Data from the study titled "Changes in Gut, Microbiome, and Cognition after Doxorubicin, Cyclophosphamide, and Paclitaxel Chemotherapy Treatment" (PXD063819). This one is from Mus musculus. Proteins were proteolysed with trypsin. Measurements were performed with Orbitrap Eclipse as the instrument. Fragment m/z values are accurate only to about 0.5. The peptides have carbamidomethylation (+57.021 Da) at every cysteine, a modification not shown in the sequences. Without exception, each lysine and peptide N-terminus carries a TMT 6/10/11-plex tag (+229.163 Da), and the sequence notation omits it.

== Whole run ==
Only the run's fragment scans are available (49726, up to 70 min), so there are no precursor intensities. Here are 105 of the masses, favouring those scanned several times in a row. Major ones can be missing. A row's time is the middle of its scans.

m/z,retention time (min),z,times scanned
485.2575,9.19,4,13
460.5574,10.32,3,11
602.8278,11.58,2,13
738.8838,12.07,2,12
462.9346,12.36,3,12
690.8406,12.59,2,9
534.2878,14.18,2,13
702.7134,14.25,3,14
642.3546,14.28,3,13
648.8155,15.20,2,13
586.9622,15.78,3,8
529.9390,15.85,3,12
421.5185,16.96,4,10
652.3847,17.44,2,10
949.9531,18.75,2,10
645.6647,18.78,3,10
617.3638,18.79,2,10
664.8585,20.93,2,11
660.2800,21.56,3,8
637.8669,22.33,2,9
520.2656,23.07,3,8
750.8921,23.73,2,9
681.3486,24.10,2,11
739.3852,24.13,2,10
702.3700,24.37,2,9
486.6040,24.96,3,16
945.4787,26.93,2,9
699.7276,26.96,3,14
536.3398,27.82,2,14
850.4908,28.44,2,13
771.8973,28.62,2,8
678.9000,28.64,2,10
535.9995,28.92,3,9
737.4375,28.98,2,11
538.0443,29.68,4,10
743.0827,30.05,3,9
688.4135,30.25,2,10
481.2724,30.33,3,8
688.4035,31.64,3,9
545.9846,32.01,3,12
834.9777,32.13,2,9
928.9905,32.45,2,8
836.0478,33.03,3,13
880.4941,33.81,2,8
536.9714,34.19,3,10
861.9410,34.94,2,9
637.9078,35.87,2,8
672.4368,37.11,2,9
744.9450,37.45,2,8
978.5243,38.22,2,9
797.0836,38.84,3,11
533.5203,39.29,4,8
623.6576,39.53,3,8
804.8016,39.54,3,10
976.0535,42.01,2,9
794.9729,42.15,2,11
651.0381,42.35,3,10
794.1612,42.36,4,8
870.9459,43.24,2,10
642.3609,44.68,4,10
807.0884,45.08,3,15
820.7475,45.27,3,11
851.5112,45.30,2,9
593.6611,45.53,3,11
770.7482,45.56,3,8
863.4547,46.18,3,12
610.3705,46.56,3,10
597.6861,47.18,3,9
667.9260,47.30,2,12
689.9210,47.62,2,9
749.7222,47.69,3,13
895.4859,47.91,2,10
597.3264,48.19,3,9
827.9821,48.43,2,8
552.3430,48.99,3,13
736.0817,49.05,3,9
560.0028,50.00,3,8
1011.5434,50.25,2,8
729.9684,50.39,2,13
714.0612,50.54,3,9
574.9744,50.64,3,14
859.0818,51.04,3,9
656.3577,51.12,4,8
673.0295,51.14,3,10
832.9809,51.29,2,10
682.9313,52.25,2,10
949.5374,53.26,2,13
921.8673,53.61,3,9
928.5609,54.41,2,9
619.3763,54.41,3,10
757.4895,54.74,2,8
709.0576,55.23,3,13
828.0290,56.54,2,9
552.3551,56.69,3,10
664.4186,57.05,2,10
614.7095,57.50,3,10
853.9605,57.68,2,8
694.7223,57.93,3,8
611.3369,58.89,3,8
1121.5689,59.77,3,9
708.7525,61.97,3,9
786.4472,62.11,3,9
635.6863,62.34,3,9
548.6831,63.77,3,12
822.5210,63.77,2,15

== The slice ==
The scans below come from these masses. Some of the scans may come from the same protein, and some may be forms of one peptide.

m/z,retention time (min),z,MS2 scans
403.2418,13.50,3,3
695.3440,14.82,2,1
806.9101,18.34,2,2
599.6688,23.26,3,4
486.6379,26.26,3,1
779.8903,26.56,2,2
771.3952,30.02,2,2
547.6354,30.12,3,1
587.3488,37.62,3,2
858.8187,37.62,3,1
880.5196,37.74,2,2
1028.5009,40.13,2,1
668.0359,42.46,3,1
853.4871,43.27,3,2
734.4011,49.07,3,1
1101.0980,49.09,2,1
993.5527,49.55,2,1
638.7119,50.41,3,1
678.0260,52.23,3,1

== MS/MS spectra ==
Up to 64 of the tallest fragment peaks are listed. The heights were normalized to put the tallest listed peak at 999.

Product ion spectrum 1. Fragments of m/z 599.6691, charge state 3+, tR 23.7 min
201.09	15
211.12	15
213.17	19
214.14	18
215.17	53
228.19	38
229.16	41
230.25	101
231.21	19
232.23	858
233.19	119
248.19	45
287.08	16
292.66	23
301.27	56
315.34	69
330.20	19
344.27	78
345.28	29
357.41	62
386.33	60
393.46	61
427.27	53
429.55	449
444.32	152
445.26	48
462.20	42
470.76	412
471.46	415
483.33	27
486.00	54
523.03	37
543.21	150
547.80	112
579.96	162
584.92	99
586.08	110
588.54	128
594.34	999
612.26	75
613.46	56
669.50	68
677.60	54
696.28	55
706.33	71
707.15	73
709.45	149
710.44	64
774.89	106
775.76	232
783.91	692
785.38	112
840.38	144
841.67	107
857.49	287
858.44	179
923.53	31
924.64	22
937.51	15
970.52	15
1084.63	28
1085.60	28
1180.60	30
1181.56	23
Ions assigned: {"232.23": "y(2) +GR", "444.32": "y(4) +PD", "357.41": "y(6)++ +LR", "470.76": "y(8)++ +IN", "584.92": "y(10)++ +LD", "386.33": "b(1) +R", "315.34": "b(4)++ +GGE", "857.49": "b(6) +LD", "429.55": "b(6)++", "486.00": "b(7)++ +I", "1084.63": "b(8) +N", "543.21": "b(8)++", "677.60": "b(10)++ +LR", "783.91": "b(12)++ +PD", "215.17": "y(2)-NH3", "923.53": "y(8)-NH3", "483.33": "b(3)-NH3", "840.38": "b(6)-NH3", "774.89": "b(12)-H2O++ or b(12)-NH3++", "445.26": "y(4) iso1", "858.44": "b(6) iso1", "924.64": "y(8)-NH3 iso1"}
First choice: RGGELDINLRPDGR
Estimated probability: 0.99
Also possible: nothing close

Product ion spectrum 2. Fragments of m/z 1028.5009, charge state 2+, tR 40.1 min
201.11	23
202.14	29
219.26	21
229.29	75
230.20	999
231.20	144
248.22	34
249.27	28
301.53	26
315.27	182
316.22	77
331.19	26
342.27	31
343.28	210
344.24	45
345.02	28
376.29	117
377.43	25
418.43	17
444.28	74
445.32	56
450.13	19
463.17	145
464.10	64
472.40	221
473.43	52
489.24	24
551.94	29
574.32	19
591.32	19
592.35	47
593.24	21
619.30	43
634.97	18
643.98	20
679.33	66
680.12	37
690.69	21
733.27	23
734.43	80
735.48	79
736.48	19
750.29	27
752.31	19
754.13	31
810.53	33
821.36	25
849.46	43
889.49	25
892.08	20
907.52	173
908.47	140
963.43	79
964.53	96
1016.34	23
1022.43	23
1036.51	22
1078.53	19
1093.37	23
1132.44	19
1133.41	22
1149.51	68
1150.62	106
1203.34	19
Ions assigned: {"376.29": "y(1) +K", "463.17": "y(2) +S", "592.35": "y(3) +E", "679.33": "y(4) +S", "810.53": "y(5) +M", "907.52": "y(6) +P", "1022.43": "y(7) +D", "343.28": "b(1) +I", "472.40": "b(2) +E", "619.30": "b(3) +F", "734.43": "b(4) +D", "963.43": "b(6) +ND", "1149.51": "b(8) +AD", "574.32": "y(3)-H2O", "889.49": "y(6)-H2O", "315.27": "a(1)", "444.28": "a(2)", "591.32": "a(3)", "377.43": "y(1) iso1", "473.43": "b(2) iso1", "593.24": "y(3) iso1"}
First choice: IEFDNDADPMSESK
Estimated probability: 0.99
Also possible: nothing close

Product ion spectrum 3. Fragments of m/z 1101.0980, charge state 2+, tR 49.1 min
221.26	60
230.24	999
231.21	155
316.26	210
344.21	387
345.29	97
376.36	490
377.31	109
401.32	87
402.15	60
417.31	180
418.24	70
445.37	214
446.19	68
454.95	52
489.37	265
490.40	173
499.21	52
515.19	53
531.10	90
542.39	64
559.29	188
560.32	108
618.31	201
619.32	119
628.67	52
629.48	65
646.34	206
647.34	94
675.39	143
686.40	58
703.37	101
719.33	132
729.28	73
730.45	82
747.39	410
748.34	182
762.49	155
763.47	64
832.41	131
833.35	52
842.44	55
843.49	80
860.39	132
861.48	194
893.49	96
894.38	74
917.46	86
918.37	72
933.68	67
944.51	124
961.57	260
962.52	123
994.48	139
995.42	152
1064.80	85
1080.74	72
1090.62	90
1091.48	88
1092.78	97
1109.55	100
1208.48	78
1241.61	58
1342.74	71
Ions assigned: {"376.36": "y(1) +K", "489.37": "y(2) +L", "675.39": "y(4) +GE", "762.49": "y(5) +S", "893.49": "y(6) +M", "994.48": "y(7) +T", "344.21": "b(1) +N", "445.37": "b(2) +T", "559.29": "b(3) +N", "646.34": "b(4) +S", "747.39": "b(5) +T", "860.39": "b(6) +L", "961.57": "b(7) +T", "542.39": "b(3)-NH3", "729.28": "b(5)-H2O", "730.45": "b(5)-NH3", "842.44": "b(6)-H2O", "843.49": "b(6)-NH3", "944.51": "b(7)-NH3", "1090.62": "b(8)-H2O", "316.26": "a(1)", "417.31": "a(2)", "832.41": "a(6)", "618.31": "a(4) or y(3)", "377.31": "y(1) iso1", "446.19": "b(2) iso1", "647.34": "b(4) iso1", "748.34": "b(5) iso1", "763.47": "y(5) iso1", "962.52": "b(7) iso1"}
First choice: NTNSTLTFVTMSGELK
Estimated probability: 0.99
Also possible: nothing close

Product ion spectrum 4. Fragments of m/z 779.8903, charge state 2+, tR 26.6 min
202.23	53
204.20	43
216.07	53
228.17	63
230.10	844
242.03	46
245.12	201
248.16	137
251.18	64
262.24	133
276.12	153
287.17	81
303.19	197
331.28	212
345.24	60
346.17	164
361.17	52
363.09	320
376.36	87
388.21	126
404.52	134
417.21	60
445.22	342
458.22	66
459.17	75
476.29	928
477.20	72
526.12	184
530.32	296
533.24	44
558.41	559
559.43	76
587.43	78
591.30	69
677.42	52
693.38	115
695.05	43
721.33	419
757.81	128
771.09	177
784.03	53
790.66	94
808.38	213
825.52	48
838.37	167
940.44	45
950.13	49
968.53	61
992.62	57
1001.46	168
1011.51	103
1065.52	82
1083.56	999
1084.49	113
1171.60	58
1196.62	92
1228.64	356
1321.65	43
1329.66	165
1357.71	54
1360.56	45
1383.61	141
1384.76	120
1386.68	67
Ions assigned: {"262.24": "y(2) +SR", "363.09": "y(3) +T", "476.29": "y(4) +I", "591.30": "y(5) +D", "376.36": "y(6)++ +C", "838.37": "y(7) +S", "1001.46": "y(8) +Y", "1171.60": "y(10) +GL", "1228.64": "y(11) +G", "331.28": "b(1) +T", "388.21": "b(2) +G", "445.22": "b(3) +G", "558.41": "b(4) +L", "721.33": "b(5) +Y", "808.38": "b(6) +S", "968.53": "b(7) +C", "1083.56": "b(8) +D", "1196.62": "b(9) +I", "245.12": "y(2)-NH3", "345.24": "y(3)-H2O", "346.17": "y(3)-NH3", "458.22": "y(4)-H2O", "459.17": "y(4)-NH3", "1065.52": "b(8)-H2O", "303.19": "a(1)", "417.21": "a(3)", "530.32": "a(4)", "693.38": "a(5)", "940.44": "a(7)", "771.09": "prec-H2O++", "477.20": "y(4) iso1", "559.43": "b(4) iso1", "1084.49": "b(8) iso1"}
First choice: TGGLYSCDITSR
Estimated probability: 0.99
Also possible: nothing close

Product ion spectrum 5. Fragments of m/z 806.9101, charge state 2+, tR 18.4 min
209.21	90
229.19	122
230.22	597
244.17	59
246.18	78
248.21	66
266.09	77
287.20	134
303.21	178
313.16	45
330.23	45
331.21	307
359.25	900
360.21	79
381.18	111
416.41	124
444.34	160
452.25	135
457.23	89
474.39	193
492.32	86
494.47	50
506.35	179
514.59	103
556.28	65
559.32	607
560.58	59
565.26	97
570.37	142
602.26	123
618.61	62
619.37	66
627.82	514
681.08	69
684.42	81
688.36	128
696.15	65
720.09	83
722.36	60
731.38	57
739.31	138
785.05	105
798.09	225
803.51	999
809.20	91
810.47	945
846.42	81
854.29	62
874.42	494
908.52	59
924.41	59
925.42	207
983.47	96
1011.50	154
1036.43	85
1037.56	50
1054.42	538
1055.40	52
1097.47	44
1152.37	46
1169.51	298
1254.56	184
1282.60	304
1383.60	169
Ions assigned: {"246.18": "y(2) +AR", "359.25": "y(3) +I", "474.39": "y(4) +D", "602.26": "y(5) +Q", "739.31": "y(6) +H", "810.47": "y(7) +A", "925.42": "y(8) +D", "1054.42": "y(9) +E", "1169.51": "y(10) +D", "1282.60": "y(11) +L", "331.21": "b(1) +T", "444.34": "b(2) +L", "559.32": "b(3) +D", "688.36": "b(4) +E", "803.51": "b(5) +D", "874.42": "b(6) +A", "1011.50": "b(7) +H", "506.35": "b(7)++", "570.37": "b(8)++ +Q", "1254.56": "b(9) +D", "627.82": "b(9)++", "684.42": "b(10)++ +I", "720.09": "b(11)++ +A", "229.19": "y(2)-NH3", "457.23": "y(4)-NH3", "722.36": "y(6)-NH3", "908.52": "y(8)-NH3", "1036.43": "y(9)-H2O", "303.21": "a(1)", "416.41": "a(2)", "846.42": "a(6)", "983.47": "a(7)", "798.09": "prec-H2O++", "360.21": "y(3) iso1", "1037.56": "y(9)-H2O iso1", "1055.40": "y(9) iso1"}
First choice: TLDEDAHQDIAR
Estimated probability: 0.99
Also possible: nothing close

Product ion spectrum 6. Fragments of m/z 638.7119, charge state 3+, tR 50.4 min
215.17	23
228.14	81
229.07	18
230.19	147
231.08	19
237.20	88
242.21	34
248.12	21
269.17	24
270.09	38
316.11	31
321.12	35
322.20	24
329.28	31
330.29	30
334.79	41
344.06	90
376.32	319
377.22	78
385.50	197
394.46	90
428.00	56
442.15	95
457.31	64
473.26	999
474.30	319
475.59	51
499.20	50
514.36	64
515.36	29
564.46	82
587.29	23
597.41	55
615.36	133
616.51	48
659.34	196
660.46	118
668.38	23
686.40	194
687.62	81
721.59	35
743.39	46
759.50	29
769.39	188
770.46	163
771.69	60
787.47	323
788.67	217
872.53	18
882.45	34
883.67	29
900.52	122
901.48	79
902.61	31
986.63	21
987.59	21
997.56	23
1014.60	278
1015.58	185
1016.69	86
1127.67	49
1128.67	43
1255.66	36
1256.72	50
Ions assigned: {"376.32": "y(1) +K", "473.26": "y(2) +P", "237.20": "y(2)++", "659.34": "y(3) +W", "457.31": "b(2) +NL", "514.36": "b(3) +G", "615.36": "b(4) +T", "686.40": "b(5) +A", "1255.66": "b(10)", "721.59": "b(11)++ +W", "597.41": "b(4)-H2O", "668.38": "b(5)-H2O", "394.46": "b(6)++ or y(4)++", "564.46": "y(7)++ or b(9)++", "769.39": "b(6)-H2O or y(4)-H2O", "787.47": "y(4) or b(6)", "900.52": "y(5) or b(7)", "1014.60": "y(6) or b(8)", "377.22": "y(1) iso1", "474.30": "y(2) iso1", "515.36": "b(3) iso1", "616.51": "b(4) iso1"}
First choice: NLGTATLNIQWPK
Estimated probability: 0.99
Also possible: nothing close

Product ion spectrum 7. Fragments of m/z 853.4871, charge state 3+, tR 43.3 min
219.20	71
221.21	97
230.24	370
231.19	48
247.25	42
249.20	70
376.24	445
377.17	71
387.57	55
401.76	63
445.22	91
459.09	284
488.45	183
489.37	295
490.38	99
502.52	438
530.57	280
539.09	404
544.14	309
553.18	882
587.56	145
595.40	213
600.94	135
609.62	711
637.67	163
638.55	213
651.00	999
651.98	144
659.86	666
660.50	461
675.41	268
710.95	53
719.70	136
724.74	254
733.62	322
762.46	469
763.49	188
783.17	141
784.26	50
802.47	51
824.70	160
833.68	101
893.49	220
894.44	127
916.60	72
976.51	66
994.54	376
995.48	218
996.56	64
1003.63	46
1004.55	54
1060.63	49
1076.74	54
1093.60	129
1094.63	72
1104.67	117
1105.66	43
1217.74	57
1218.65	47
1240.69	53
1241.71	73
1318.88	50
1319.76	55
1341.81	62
Against scan 3, the neutral mass is about 357.26 Da heavier. Shared peaks include scan 3's y(1), y(2), y(4), y(5), y(6) and y(7). Shifted by that mass: that scan's b(2) to 802.47 (b(3) here), b(3) to 916.60 (b(4) here), b(4) to 1003.63 (b(5) here), b(5) to 1104.67 (b(6) here), b(6) to 1217.74 (b(7) here).
Ions assigned: {"376.24": "y(1) +K", "489.37": "y(2) +L", "675.41": "y(4) +GE", "762.46": "y(5) +S", "893.49": "y(6) +M", "994.54": "y(7) +T", "1093.60": "y(8) +V", "1240.69": "y(9) +F", "1341.81": "y(10) +T", "587.56": "b(1) +K", "802.47": "b(3) +NT", "401.76": "b(3)++", "916.60": "b(4) +N", "459.09": "b(4)++", "1003.63": "b(5) +S", "502.52": "b(5)++", "1104.67": "b(6) +T", "553.18": "b(6)++", "1217.74": "b(7) +L", "609.62": "b(7)++", "1318.88": "b(8) +T", "659.86": "b(8)++", "733.62": "b(9)++ +F", "783.17": "b(10)++ +V", "833.68": "b(11)++ +T", "976.51": "y(7)-H2O", "651.00": "b(8)-H2O++", "824.70": "b(11)-H2O++", "377.17": "y(1) iso1", "490.38": "y(2) iso1", "763.49": "y(5) iso1", "894.44": "y(6) iso1", "995.48": "y(7) iso1", "1094.63": "y(8) iso1", "1105.66": "b(6) iso1", "1218.65": "b(7) iso1"}
First choice: KNTNSTLTFVTMSGELK
Estimated probability: 0.99
Also possible: nothing close

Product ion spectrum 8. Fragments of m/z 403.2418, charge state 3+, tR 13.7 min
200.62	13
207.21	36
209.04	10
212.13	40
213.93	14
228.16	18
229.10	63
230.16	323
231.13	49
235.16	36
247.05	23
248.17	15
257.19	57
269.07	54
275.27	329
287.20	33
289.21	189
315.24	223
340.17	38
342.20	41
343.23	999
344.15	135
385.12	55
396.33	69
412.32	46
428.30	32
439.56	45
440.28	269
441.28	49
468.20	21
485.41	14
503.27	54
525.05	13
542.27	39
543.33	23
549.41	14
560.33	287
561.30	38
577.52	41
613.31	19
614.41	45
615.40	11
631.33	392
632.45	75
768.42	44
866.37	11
Ions assigned: {"503.27": "y(4)", "560.33": "y(5) +G", "631.33": "y(6) +A", "768.42": "y(7) +H", "343.23": "b(1) +L", "440.28": "b(2) +P", "257.19": "y(2)-NH3", "542.27": "y(5)-H2O", "315.24": "a(1)", "412.32": "a(2)", "289.21": "b(3)++ or y(8)+++", "441.28": "b(2) iso1", "561.30": "y(5) iso1", "632.45": "y(6) iso1"}
First choice: LPHAGTQVR
Estimated probability: 0.99
Also possible: nothing close

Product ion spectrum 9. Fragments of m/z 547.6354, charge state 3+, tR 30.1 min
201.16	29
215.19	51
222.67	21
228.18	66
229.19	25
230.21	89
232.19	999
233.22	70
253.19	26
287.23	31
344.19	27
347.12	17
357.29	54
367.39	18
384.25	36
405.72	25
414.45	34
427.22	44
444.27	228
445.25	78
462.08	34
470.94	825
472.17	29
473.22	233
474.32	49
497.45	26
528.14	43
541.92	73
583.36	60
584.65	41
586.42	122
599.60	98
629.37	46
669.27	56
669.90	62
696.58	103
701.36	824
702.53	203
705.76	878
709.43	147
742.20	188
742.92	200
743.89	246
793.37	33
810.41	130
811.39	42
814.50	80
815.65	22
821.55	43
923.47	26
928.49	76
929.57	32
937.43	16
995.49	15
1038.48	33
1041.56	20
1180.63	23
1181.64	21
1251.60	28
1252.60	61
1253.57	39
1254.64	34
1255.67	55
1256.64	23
Against scan 1, this peptide measures about 156.10 Da lighter. Shared peaks include that scan's y(2), y(4), y(6)++ and y(8)++. Moved by the same mass, divided by the ion's charge: that scan's b(6) to 701.36 (b(5) here), b(8) to 928.49 (b(7) here), b(10)++ to 599.60 (b(9)++ here), b(12)++ to 705.76 (b(11)++ here).
Ions assigned: {"232.19": "y(2) +GR", "347.12": "y(3) +D", "444.27": "y(4) +P", "222.67": "y(4)++", "357.29": "y(6)++ +LR", "414.45": "y(7)++ +N", "470.94": "y(8)++ +I", "287.23": "b(1) +G", "344.19": "b(2) +G", "473.22": "b(3) +E", "586.42": "b(4) +L", "701.36": "b(5) +D", "814.50": "b(6) +I", "928.49": "b(7) +N", "1041.56": "b(8) +L", "599.60": "b(9)++ +R", "705.76": "b(11)++ +PD", "215.19": "y(2)-NH3", "583.36": "y(5)-NH3", "810.41": "y(7)-NH3", "696.58": "b(11)-H2O++", "474.32": "b(3) iso1", "702.53": "b(5) iso1", "811.39": "y(7)-NH3 iso1", "815.65": "b(6) iso1", "929.57": "b(7) iso1"}
First choice: GGELDINLRPDGR
Estimated probability: 0.99
Also possible: nothing close

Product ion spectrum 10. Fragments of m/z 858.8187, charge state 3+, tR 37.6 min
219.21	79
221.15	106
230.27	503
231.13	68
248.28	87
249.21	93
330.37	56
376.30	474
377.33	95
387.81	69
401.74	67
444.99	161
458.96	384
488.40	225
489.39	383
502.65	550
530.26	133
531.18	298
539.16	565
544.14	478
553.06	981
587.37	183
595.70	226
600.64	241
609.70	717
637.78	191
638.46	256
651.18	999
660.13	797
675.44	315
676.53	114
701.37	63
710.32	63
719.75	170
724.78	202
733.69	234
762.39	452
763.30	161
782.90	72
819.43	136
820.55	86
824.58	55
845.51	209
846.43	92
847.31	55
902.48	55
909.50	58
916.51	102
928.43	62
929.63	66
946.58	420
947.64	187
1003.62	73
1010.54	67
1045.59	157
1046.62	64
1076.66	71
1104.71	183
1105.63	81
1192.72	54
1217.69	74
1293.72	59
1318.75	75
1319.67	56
Compared with scan 7, this peptide measures about 15.99 Da heavier. The peaks in common include scan 7's b(8), b(8)++, b(9)++, b(10)++, y(1), y(2), y(4) and y(5). Shifted by that mass: that scan's y(6) to 909.50, y(7) to 1010.54.
Ions assigned: {"376.30": "y(1) +K", "489.39": "y(2) +L", "675.44": "y(4) +GE", "762.39": "y(5) +S", "909.50": "y(6) +M(+15.99)", "1010.54": "y(7) +T", "587.37": "b(1) +K", "701.37": "b(2) +N", "401.74": "b(3)++ +T", "916.51": "b(4) +N", "458.96": "b(4)++", "1003.62": "b(5) +S", "502.65": "b(5)++", "1104.71": "b(6) +T", "553.06": "b(6)++", "1217.69": "b(7) +L", "609.70": "b(7)++", "1318.75": "b(8) +T", "660.13": "b(8)++", "733.69": "b(9)++ +F", "782.90": "b(10)++ +V", "928.43": "y(15)-H2O++", "824.58": "b(11)-H2O++", "1076.66": "a(6)", "377.33": "y(1) iso1", "676.53": "y(4) iso1", "763.30": "y(5) iso1", "1105.63": "b(6) iso1", "1319.67": "b(8) iso1"}
First choice: KNTNSTLTFVTM(+15.99)SGELK
Estimated probability: 0.99
Also possible: nothing close

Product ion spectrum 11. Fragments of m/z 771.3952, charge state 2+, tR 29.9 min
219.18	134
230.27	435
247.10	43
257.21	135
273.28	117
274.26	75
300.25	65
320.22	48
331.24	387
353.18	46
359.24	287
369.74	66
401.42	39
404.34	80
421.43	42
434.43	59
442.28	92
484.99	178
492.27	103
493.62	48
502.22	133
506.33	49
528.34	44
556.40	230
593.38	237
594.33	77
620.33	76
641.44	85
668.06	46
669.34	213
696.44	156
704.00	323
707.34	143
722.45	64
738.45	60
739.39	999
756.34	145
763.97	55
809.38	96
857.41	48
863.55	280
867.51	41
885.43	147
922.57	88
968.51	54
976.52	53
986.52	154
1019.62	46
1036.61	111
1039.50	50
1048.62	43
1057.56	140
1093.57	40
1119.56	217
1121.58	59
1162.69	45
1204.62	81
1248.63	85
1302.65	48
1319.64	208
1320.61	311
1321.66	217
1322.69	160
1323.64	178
Ions assigned: {"421.43": "y(3) +FVR", "492.27": "y(4) +A", "593.38": "y(5) +T", "722.45": "y(6) +E", "809.38": "y(7) +S", "922.57": "y(8) +L", "1036.61": "y(9) +N", "359.24": "b(1) +E", "506.33": "b(2) +M(+15.99)", "620.33": "b(3) +N", "1121.58": "b(8)", "257.21": "y(2)-NH3", "404.34": "y(3)-NH3", "1019.62": "y(9)-NH3", "331.24": "a(1)", "1093.57": "a(8)", "594.33": "y(5) iso1"}
First choice: EM(+15.99)NLSETAFVR
Estimated probability: 0.99
Also possible: nothing close

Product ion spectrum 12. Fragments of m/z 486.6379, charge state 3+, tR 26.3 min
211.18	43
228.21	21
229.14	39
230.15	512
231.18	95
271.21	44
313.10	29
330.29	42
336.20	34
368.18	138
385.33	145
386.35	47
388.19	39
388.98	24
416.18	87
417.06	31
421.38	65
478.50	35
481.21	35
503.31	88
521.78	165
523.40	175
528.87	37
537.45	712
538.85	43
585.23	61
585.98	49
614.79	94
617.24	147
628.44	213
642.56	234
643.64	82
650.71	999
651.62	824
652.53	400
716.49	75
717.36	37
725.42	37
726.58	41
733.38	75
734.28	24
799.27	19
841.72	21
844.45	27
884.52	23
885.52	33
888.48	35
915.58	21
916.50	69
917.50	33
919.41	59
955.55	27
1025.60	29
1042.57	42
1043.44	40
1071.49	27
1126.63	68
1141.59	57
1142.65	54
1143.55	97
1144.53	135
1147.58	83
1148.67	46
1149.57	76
Ions assigned: {"385.33": "y(3) +PIR", "841.72": "y(5) +VK", "421.38": "y(5)++", "955.55": "y(6) +N", "478.50": "y(6)++", "1042.57": "y(7) +S", "521.78": "y(7)++", "416.18": "b(1) +W", "503.31": "b(2) +S", "617.24": "b(3) +N", "716.49": "b(4) +V", "537.45": "b(5)++ +K", "642.56": "b(7)++ +PI", "271.21": "y(2)-NH3", "368.18": "y(3)-NH3", "388.19": "a(1)", "386.35": "y(3) iso1", "417.06": "b(1) iso1", "717.36": "b(4) iso1"}
First choice: WSNVKPIR
Estimated probability: 0.99
Also possible: nothing close

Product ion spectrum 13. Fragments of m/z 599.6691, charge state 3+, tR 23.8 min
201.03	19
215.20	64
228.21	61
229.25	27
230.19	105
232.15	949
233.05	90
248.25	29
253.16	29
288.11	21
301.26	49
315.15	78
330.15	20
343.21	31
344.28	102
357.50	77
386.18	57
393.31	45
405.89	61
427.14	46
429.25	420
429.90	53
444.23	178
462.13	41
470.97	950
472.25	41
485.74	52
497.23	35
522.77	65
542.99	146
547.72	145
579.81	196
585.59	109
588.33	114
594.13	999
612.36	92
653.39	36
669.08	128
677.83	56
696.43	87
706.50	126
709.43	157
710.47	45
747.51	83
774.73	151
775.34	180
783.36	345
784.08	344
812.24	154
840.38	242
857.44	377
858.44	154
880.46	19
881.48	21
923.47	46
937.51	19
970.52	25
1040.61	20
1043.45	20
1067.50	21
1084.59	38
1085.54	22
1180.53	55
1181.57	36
The same precursor as scan 1 and at about the same time. Shared peaks include scan 1's b(6), b(6)++, b(7)++, b(8), b(8)++, y(2), y(4) and y(8)++.
Ions assigned: {"232.15": "y(2) +GR", "444.23": "y(4) +PD", "470.97": "y(8)++", "706.50": "y(13)++", "386.18": "b(1) +R", "315.15": "b(4)++ +GGE", "857.44": "b(6) +LD", "429.25": "b(6)++", "970.52": "b(7) +I", "485.74": "b(7)++", "1084.59": "b(8) +N", "542.99": "b(8)++", "783.36": "b(12)++", "812.24": "b(13)++ +G", "215.20": "y(2)-NH3", "696.43": "y(6)-NH3", "923.47": "y(8)-NH3", "612.36": "b(4)-NH3", "840.38": "b(6)-NH3", "774.73": "b(12)-H2O++", "472.25": "a(3)", "858.44": "b(6) iso1", "1085.54": "b(8) iso1"}
First choice: RGGELDINLRPDGR
Estimated probability: 0.99
Also possible: nothing close

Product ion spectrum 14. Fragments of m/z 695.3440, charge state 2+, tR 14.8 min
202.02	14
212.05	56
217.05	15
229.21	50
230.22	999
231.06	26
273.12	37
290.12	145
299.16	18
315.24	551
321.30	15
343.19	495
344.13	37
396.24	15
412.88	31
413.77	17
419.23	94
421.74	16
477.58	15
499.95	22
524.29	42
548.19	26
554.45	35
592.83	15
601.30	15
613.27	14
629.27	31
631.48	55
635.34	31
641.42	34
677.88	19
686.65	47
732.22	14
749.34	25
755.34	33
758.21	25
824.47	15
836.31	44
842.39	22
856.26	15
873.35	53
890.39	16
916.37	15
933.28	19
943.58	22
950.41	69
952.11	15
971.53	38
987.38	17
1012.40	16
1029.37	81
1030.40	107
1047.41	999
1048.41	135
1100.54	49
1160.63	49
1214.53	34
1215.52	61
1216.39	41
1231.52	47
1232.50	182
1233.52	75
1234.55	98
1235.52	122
Ions assigned: {"290.12": "y(2) +DR", "419.23": "y(3) +E", "548.19": "y(4) +E", "635.34": "y(5) +S", "749.34": "y(6) +N", "836.31": "y(7) +S", "950.41": "y(8) +N", "1047.41": "y(9) +P", "524.29": "y(9)++", "343.19": "b(1) +I", "554.45": "b(3) +PN", "641.42": "b(4) +S", "755.34": "b(5) +N", "842.39": "b(6) +S", "971.53": "b(7) +E", "1100.54": "b(8) +E", "1215.52": "b(9) +D", "273.12": "y(2)-NH3", "1029.37": "y(9)-H2O", "1030.40": "y(9)-NH3", "824.47": "b(6)-H2O", "315.24": "a(1)", "943.58": "a(7)", "1048.41": "y(9) iso1", "1216.39": "b(9) iso1"}
First choice: IPNSNSEEDR
Estimated probability: 0.99
Also possible: nothing close

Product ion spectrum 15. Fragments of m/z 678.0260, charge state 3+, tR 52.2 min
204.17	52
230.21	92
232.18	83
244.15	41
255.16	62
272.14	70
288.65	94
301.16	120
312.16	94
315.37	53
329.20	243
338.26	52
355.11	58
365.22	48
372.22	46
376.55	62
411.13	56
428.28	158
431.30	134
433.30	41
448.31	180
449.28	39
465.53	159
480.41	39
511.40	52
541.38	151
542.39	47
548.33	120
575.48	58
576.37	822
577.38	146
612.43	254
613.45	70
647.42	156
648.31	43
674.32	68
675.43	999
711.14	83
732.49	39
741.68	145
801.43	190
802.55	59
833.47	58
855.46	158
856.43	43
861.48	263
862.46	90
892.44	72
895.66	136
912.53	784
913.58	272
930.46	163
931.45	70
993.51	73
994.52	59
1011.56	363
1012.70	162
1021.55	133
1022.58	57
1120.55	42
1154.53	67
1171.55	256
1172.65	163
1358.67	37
Ions assigned: {"272.14": "y(2) +PR", "329.20": "y(3) +G", "428.28": "y(4) +V", "541.38": "y(5) +L", "612.43": "y(6) +A", "855.46": "y(8) +NE", "912.53": "y(9) +G", "1011.56": "y(10) +V", "1171.55": "y(11) +C", "301.16": "b(1) +A", "448.31": "b(2) +F", "576.37": "b(3) +Q", "675.43": "b(4) +V", "861.48": "b(5) +W", "1021.55": "b(6) +C", "1120.55": "b(7) +V", "711.14": "b(10)++ +GNE", "255.16": "y(2)-NH3", "312.16": "y(3)-NH3", "548.33": "a(3)", "647.42": "a(4)", "833.47": "a(5)", "431.30": "b(5)++ or b(2)-NH3", "449.28": "b(2) iso1", "542.39": "y(5) iso1", "577.38": "b(3) iso1", "613.45": "y(6) iso1", "856.43": "y(8) iso1", "862.46": "b(5) iso1", "913.58": "y(9) iso1", "1012.70": "y(10) iso1", "1022.58": "b(6) iso1", "1172.65": "y(11) iso1"}
First choice: AFQVWCVGNEALVGPR
Estimated probability: 0.99
Also possible: nothing close

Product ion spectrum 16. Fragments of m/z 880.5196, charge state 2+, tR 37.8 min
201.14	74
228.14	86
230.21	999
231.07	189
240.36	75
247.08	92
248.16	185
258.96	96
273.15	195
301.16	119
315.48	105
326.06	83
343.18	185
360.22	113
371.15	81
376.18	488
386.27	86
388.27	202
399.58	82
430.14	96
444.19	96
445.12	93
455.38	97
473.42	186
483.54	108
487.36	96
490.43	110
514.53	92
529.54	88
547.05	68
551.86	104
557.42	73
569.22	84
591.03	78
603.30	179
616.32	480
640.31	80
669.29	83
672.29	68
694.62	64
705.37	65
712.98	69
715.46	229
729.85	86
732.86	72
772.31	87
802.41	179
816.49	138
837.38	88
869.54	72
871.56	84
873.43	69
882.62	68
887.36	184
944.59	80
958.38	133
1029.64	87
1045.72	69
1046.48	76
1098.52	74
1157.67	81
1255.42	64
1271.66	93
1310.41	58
Ions assigned: {"376.18": "y(1) +K", "603.30": "y(3) +NI", "802.41": "y(5) +AQ", "873.43": "y(6) +A", "944.59": "y(7) +A", "1045.72": "y(8) +T", "301.16": "b(1) +A", "388.27": "b(2) +S", "616.32": "b(4) +ID", "715.46": "b(5) +V", "816.49": "b(6) +T", "887.36": "b(7) +A", "958.38": "b(8) +A", "1029.64": "b(9) +A", "1157.67": "b(10) +Q", "1271.66": "b(11) +N", "869.54": "b(7)-H2O", "273.15": "a(1)", "360.22": "a(2)", "871.56": "prec-H2O++"}
First choice: ASIDVTAAAQNIK
Estimated probability: 0.99
Also possible: nothing close

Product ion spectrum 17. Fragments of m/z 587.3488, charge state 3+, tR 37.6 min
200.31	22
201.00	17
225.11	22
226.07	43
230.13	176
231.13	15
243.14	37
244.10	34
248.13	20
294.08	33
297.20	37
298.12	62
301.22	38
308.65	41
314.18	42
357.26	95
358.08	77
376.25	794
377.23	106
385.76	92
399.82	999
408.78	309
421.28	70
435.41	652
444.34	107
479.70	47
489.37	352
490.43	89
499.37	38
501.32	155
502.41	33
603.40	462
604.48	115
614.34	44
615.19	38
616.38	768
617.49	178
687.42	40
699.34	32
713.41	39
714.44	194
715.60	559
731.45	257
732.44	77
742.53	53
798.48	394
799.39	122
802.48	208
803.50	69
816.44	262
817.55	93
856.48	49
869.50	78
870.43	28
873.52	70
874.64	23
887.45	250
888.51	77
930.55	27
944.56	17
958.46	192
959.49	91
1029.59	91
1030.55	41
Same neutral mass as scan 16, at another charge and at about the same time. Shared peaks include that scan's b(7), b(8), b(9), y(1), y(3), y(5), y(6) and y(7).
Ions assigned: {"376.25": "y(1) +K", "489.37": "y(2) +I", "603.40": "y(3) +N", "731.45": "y(4) +Q", "802.48": "y(5) +A", "873.52": "y(6) +A", "944.56": "y(7) +A", "301.22": "b(1) +A", "501.32": "b(3) +SI", "616.38": "b(4) +D", "715.60": "b(5) +V", "816.44": "b(6) +T", "408.78": "b(6)++", "887.45": "b(7) +A", "444.34": "b(7)++", "958.46": "b(8) +A", "1029.59": "b(9) +A", "713.41": "y(4)-H2O", "714.44": "y(4)-NH3", "856.48": "y(6)-NH3", "798.48": "b(6)-H2O", "399.82": "b(6)-H2O++", "869.50": "b(7)-H2O", "435.41": "b(7)-H2O++", "377.23": "y(1) iso1", "490.43": "y(2) iso1", "502.41": "b(3) iso1", "604.48": "y(3) iso1", "617.49": "b(4) iso1", "732.44": "y(4) iso1", "799.39": "b(6)-H2O iso1", "803.50": "y(5) iso1", "817.55": "b(6) iso1", "870.43": "b(7)-H2O iso1", "874.64": "y(6) iso1", "888.51": "b(7) iso1", "959.49": "b(8) iso1", "1030.55": "b(9) iso1"}
First choice: ASIDVTAAAQNIK
Estimated probability: 0.99
Also possible: nothing close

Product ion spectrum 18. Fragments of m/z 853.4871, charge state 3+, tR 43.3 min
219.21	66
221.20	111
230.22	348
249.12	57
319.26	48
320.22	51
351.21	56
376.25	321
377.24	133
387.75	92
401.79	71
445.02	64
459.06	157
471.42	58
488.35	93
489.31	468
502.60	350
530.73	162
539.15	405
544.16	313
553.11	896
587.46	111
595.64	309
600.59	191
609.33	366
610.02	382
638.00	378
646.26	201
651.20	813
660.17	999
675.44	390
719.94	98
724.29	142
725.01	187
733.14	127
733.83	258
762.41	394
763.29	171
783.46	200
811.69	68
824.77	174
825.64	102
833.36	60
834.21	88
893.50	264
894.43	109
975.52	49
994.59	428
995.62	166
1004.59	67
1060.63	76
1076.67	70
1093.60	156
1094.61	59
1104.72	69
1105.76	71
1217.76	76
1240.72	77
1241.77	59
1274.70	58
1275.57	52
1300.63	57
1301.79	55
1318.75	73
Same precursor as scan 7 and at about the same time. Recurring here: scan 7's y(1), y(2), y(4), y(5), y(6), y(7), y(8) and y(9).
Ions assigned: {"376.25": "y(1) +K", "489.31": "y(2) +L", "675.44": "y(4) +GE", "762.41": "y(5) +S", "893.50": "y(6) +M", "994.59": "y(7) +T", "1093.60": "y(8) +V", "1240.72": "y(9) +F", "587.46": "b(1) +K", "351.21": "b(2)++ +N", "401.79": "b(3)++ +T", "459.06": "b(4)++ +N", "502.60": "b(5)++ +S", "1104.72": "b(6) +T", "553.11": "b(6)++", "1217.76": "b(7) +L", "609.33": "b(7)++", "1318.75": "b(8) +T", "660.17": "b(8)++", "733.83": "b(9)++ +F", "833.36": "b(11)++ +VT", "471.42": "y(2)-H2O", "763.29": "y(5) iso1", "894.43": "y(6) iso1", "995.62": "y(7) iso1", "1094.61": "y(8) iso1", "1241.77": "y(9) iso1"}
First choice: KNTNSTLTFVTMSGELK
Estimated probability: 0.99
Also possible: nothing close

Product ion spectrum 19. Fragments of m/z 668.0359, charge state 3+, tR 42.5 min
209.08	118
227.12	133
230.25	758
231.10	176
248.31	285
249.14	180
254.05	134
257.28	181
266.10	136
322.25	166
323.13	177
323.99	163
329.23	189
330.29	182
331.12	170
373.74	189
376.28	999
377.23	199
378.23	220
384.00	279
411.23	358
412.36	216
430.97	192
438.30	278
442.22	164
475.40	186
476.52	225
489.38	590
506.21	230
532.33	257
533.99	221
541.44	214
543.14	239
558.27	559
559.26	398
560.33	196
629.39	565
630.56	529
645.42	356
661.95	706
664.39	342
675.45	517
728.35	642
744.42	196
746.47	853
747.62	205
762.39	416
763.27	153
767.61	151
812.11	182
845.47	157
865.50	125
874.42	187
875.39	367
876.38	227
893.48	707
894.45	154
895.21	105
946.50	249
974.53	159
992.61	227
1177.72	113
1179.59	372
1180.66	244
Compared with scan 10, the neutral mass is about 572.35 Da lighter. The peaks in common include that scan's y(1), y(2), y(4) and y(5). Shifted by that mass: scan 10's b(6) to 532.33 (b(3) here), b(7) to 645.42 (b(4) here), b(8) to 746.47 (b(5) here).
Ions assigned: {"376.28": "y(1) +K", "489.38": "y(2) +L", "675.45": "y(4) +GE", "762.39": "y(5) +S", "532.33": "b(3) +NST", "645.42": "b(4) +L", "746.47": "b(5) +T", "893.48": "b(6) +F", "992.61": "b(7) +V", "664.39": "b(10)++ +TM(+15.99)S", "744.42": "y(5)-H2O", "974.53": "b(7)-H2O", "865.50": "a(6)", "661.95": "prec-H2O+++", "377.23": "y(1) iso1", "747.62": "b(5) iso1", "763.27": "y(5) iso1", "894.45": "b(6) iso1"}
First choice: NSTLTFVTM(+15.99)SGELK
Estimated probability: 0.99
Also possible: nothing close

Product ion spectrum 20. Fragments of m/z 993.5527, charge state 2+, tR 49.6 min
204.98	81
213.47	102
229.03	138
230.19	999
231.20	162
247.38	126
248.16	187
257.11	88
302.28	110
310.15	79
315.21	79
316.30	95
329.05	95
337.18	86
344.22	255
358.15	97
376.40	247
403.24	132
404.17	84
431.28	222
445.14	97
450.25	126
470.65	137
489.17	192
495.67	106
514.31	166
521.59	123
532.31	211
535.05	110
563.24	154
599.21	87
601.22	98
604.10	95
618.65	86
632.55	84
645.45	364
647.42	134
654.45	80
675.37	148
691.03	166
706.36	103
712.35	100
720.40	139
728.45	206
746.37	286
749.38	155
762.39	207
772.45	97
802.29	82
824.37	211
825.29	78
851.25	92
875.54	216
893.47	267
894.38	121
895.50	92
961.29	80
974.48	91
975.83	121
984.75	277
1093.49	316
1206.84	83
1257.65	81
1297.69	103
Compared with scan 19, this peptide measures about 16.00 Da lighter. Recurring here: that scan's b(3), b(4), b(5), y(1), y(4) and y(5).
Ions assigned: {"376.40": "y(1) +K", "675.37": "y(4) +GEL", "762.39": "y(5) +S", "1093.49": "y(8) +VTM", "344.22": "b(1) +N", "431.28": "b(2) +S", "532.31": "b(3) +T", "645.45": "b(4) +L", "746.37": "b(5) +T", "358.15": "y(1)-H2O", "514.31": "b(3)-H2O", "974.48": "b(7)-H2O", "403.24": "a(2)", "875.54": "b(6)-H2O or y(6)-H2O", "893.47": "b(6) or y(6)", "984.75": "prec-H2O++"}
First choice: NSTLTFVTMSGELK
Estimated probability: 0.99
Also possible: nothing close

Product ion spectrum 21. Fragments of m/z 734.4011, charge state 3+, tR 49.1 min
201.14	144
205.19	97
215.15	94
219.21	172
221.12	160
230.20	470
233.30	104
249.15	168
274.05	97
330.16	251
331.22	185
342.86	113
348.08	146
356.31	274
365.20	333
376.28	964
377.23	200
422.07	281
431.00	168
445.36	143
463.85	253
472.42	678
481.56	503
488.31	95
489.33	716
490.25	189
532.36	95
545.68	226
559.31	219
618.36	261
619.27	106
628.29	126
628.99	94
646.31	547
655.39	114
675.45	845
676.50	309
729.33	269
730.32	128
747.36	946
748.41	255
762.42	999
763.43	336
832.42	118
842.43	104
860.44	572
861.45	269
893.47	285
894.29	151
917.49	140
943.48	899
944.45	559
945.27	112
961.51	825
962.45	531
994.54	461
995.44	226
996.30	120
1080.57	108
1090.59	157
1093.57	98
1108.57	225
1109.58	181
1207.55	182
The same neutral mass as scan 3, at another charge and at about the same time. Recurring here: scan 3's b(6), b(7), y(1), y(2), y(4), y(5), y(6) and y(7).
Ions assigned: {"376.28": "y(1) +K", "489.33": "y(2) +L", "618.36": "y(3) +E", "675.45": "y(4) +G", "762.42": "y(5) +S", "893.47": "y(6) +M", "994.54": "y(7) +T", "1093.57": "y(8) +V", "445.36": "b(2) +NT", "559.31": "b(3) +N", "646.31": "b(4) +S", "747.36": "b(5) +T", "860.44": "b(6) +L", "961.51": "b(7) +T", "1108.57": "b(8) +F", "1207.55": "b(9) +V", "628.29": "b(4)-H2O", "729.33": "b(5)-H2O", "842.43": "b(6)-H2O", "943.48": "b(7)-H2O", "1090.59": "b(8)-H2O", "832.42": "a(6)", "377.23": "y(1) iso1", "490.25": "y(2) iso1", "619.27": "y(3) iso1", "676.50": "y(4) iso1", "748.41": "b(5) iso1", "763.43": "y(5) iso1", "861.45": "b(6) iso1", "894.29": "y(6) iso1", "944.45": "b(7)-H2O iso1", "962.45": "b(7) iso1", "995.44": "y(7) iso1", "1109.58": "b(8) iso1"}
First choice: NTNSTLTFVTMSGELK
Estimated probability: 0.99
Also possible: nothing close

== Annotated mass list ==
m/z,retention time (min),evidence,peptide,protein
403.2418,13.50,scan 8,LPHAGTQVR,Itga6
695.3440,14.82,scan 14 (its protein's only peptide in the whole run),IPNSNSEEDR,Tm4sf20 (rests on one peptide)
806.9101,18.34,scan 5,TLDEDAHQDIAR,Pbld2
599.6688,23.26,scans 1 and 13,RGGELDINLRPDGR,Pbld2
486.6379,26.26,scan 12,WSNVKPIR,Itga6
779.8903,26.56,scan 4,TGGLYSCDITSR,Itga6
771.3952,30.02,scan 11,EM(+15.99)NLSETAFVR,Pbld2
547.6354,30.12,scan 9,GGELDINLRPDGR,Pbld2
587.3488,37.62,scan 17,ASIDVTAAAQNIK,Itga6
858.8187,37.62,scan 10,KNTNSTLTFVTM(+15.99)SGELK,Pbld2
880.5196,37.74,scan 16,ASIDVTAAAQNIK,Itga6
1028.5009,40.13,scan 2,IEFDNDADPMSESK,Itga6
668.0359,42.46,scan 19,NSTLTFVTM(+15.99)SGELK,Pbld2 (or a close relative)
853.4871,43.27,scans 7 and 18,KNTNSTLTFVTMSGELK,Pbld2
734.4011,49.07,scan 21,NTNSTLTFVTMSGELK,Pbld2
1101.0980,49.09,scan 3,NTNSTLTFVTMSGELK,Pbld2
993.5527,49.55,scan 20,NSTLTFVTMSGELK,Pbld2 (or a close relative)
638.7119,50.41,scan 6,NLGTATLNIQWPK,Itga6
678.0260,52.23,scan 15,AFQVWCVGNEALVGPR,Hsd17b12

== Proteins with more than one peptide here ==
- Scans 1, 3, 5, 7, 9, 10, 11, 13, 18, 19, 20 and 21: 7 peptides of Phenazine biosynthesis-like domain-containing protein 2 (Pbld2, Q9CXN7). These scans cover residues 29-51, 95-111 and 258-271 of its 288 residues. 1 of the peptides could also come from a close relative.
- Scans 2, 4, 6, 8, 12, 16 and 17: 6 peptides of Integrin alpha-6 (Itga6, Q61739). These scans cover residues 80-91, 97-110, 361-368, 845-857 and 977-998 of its 1091 residues.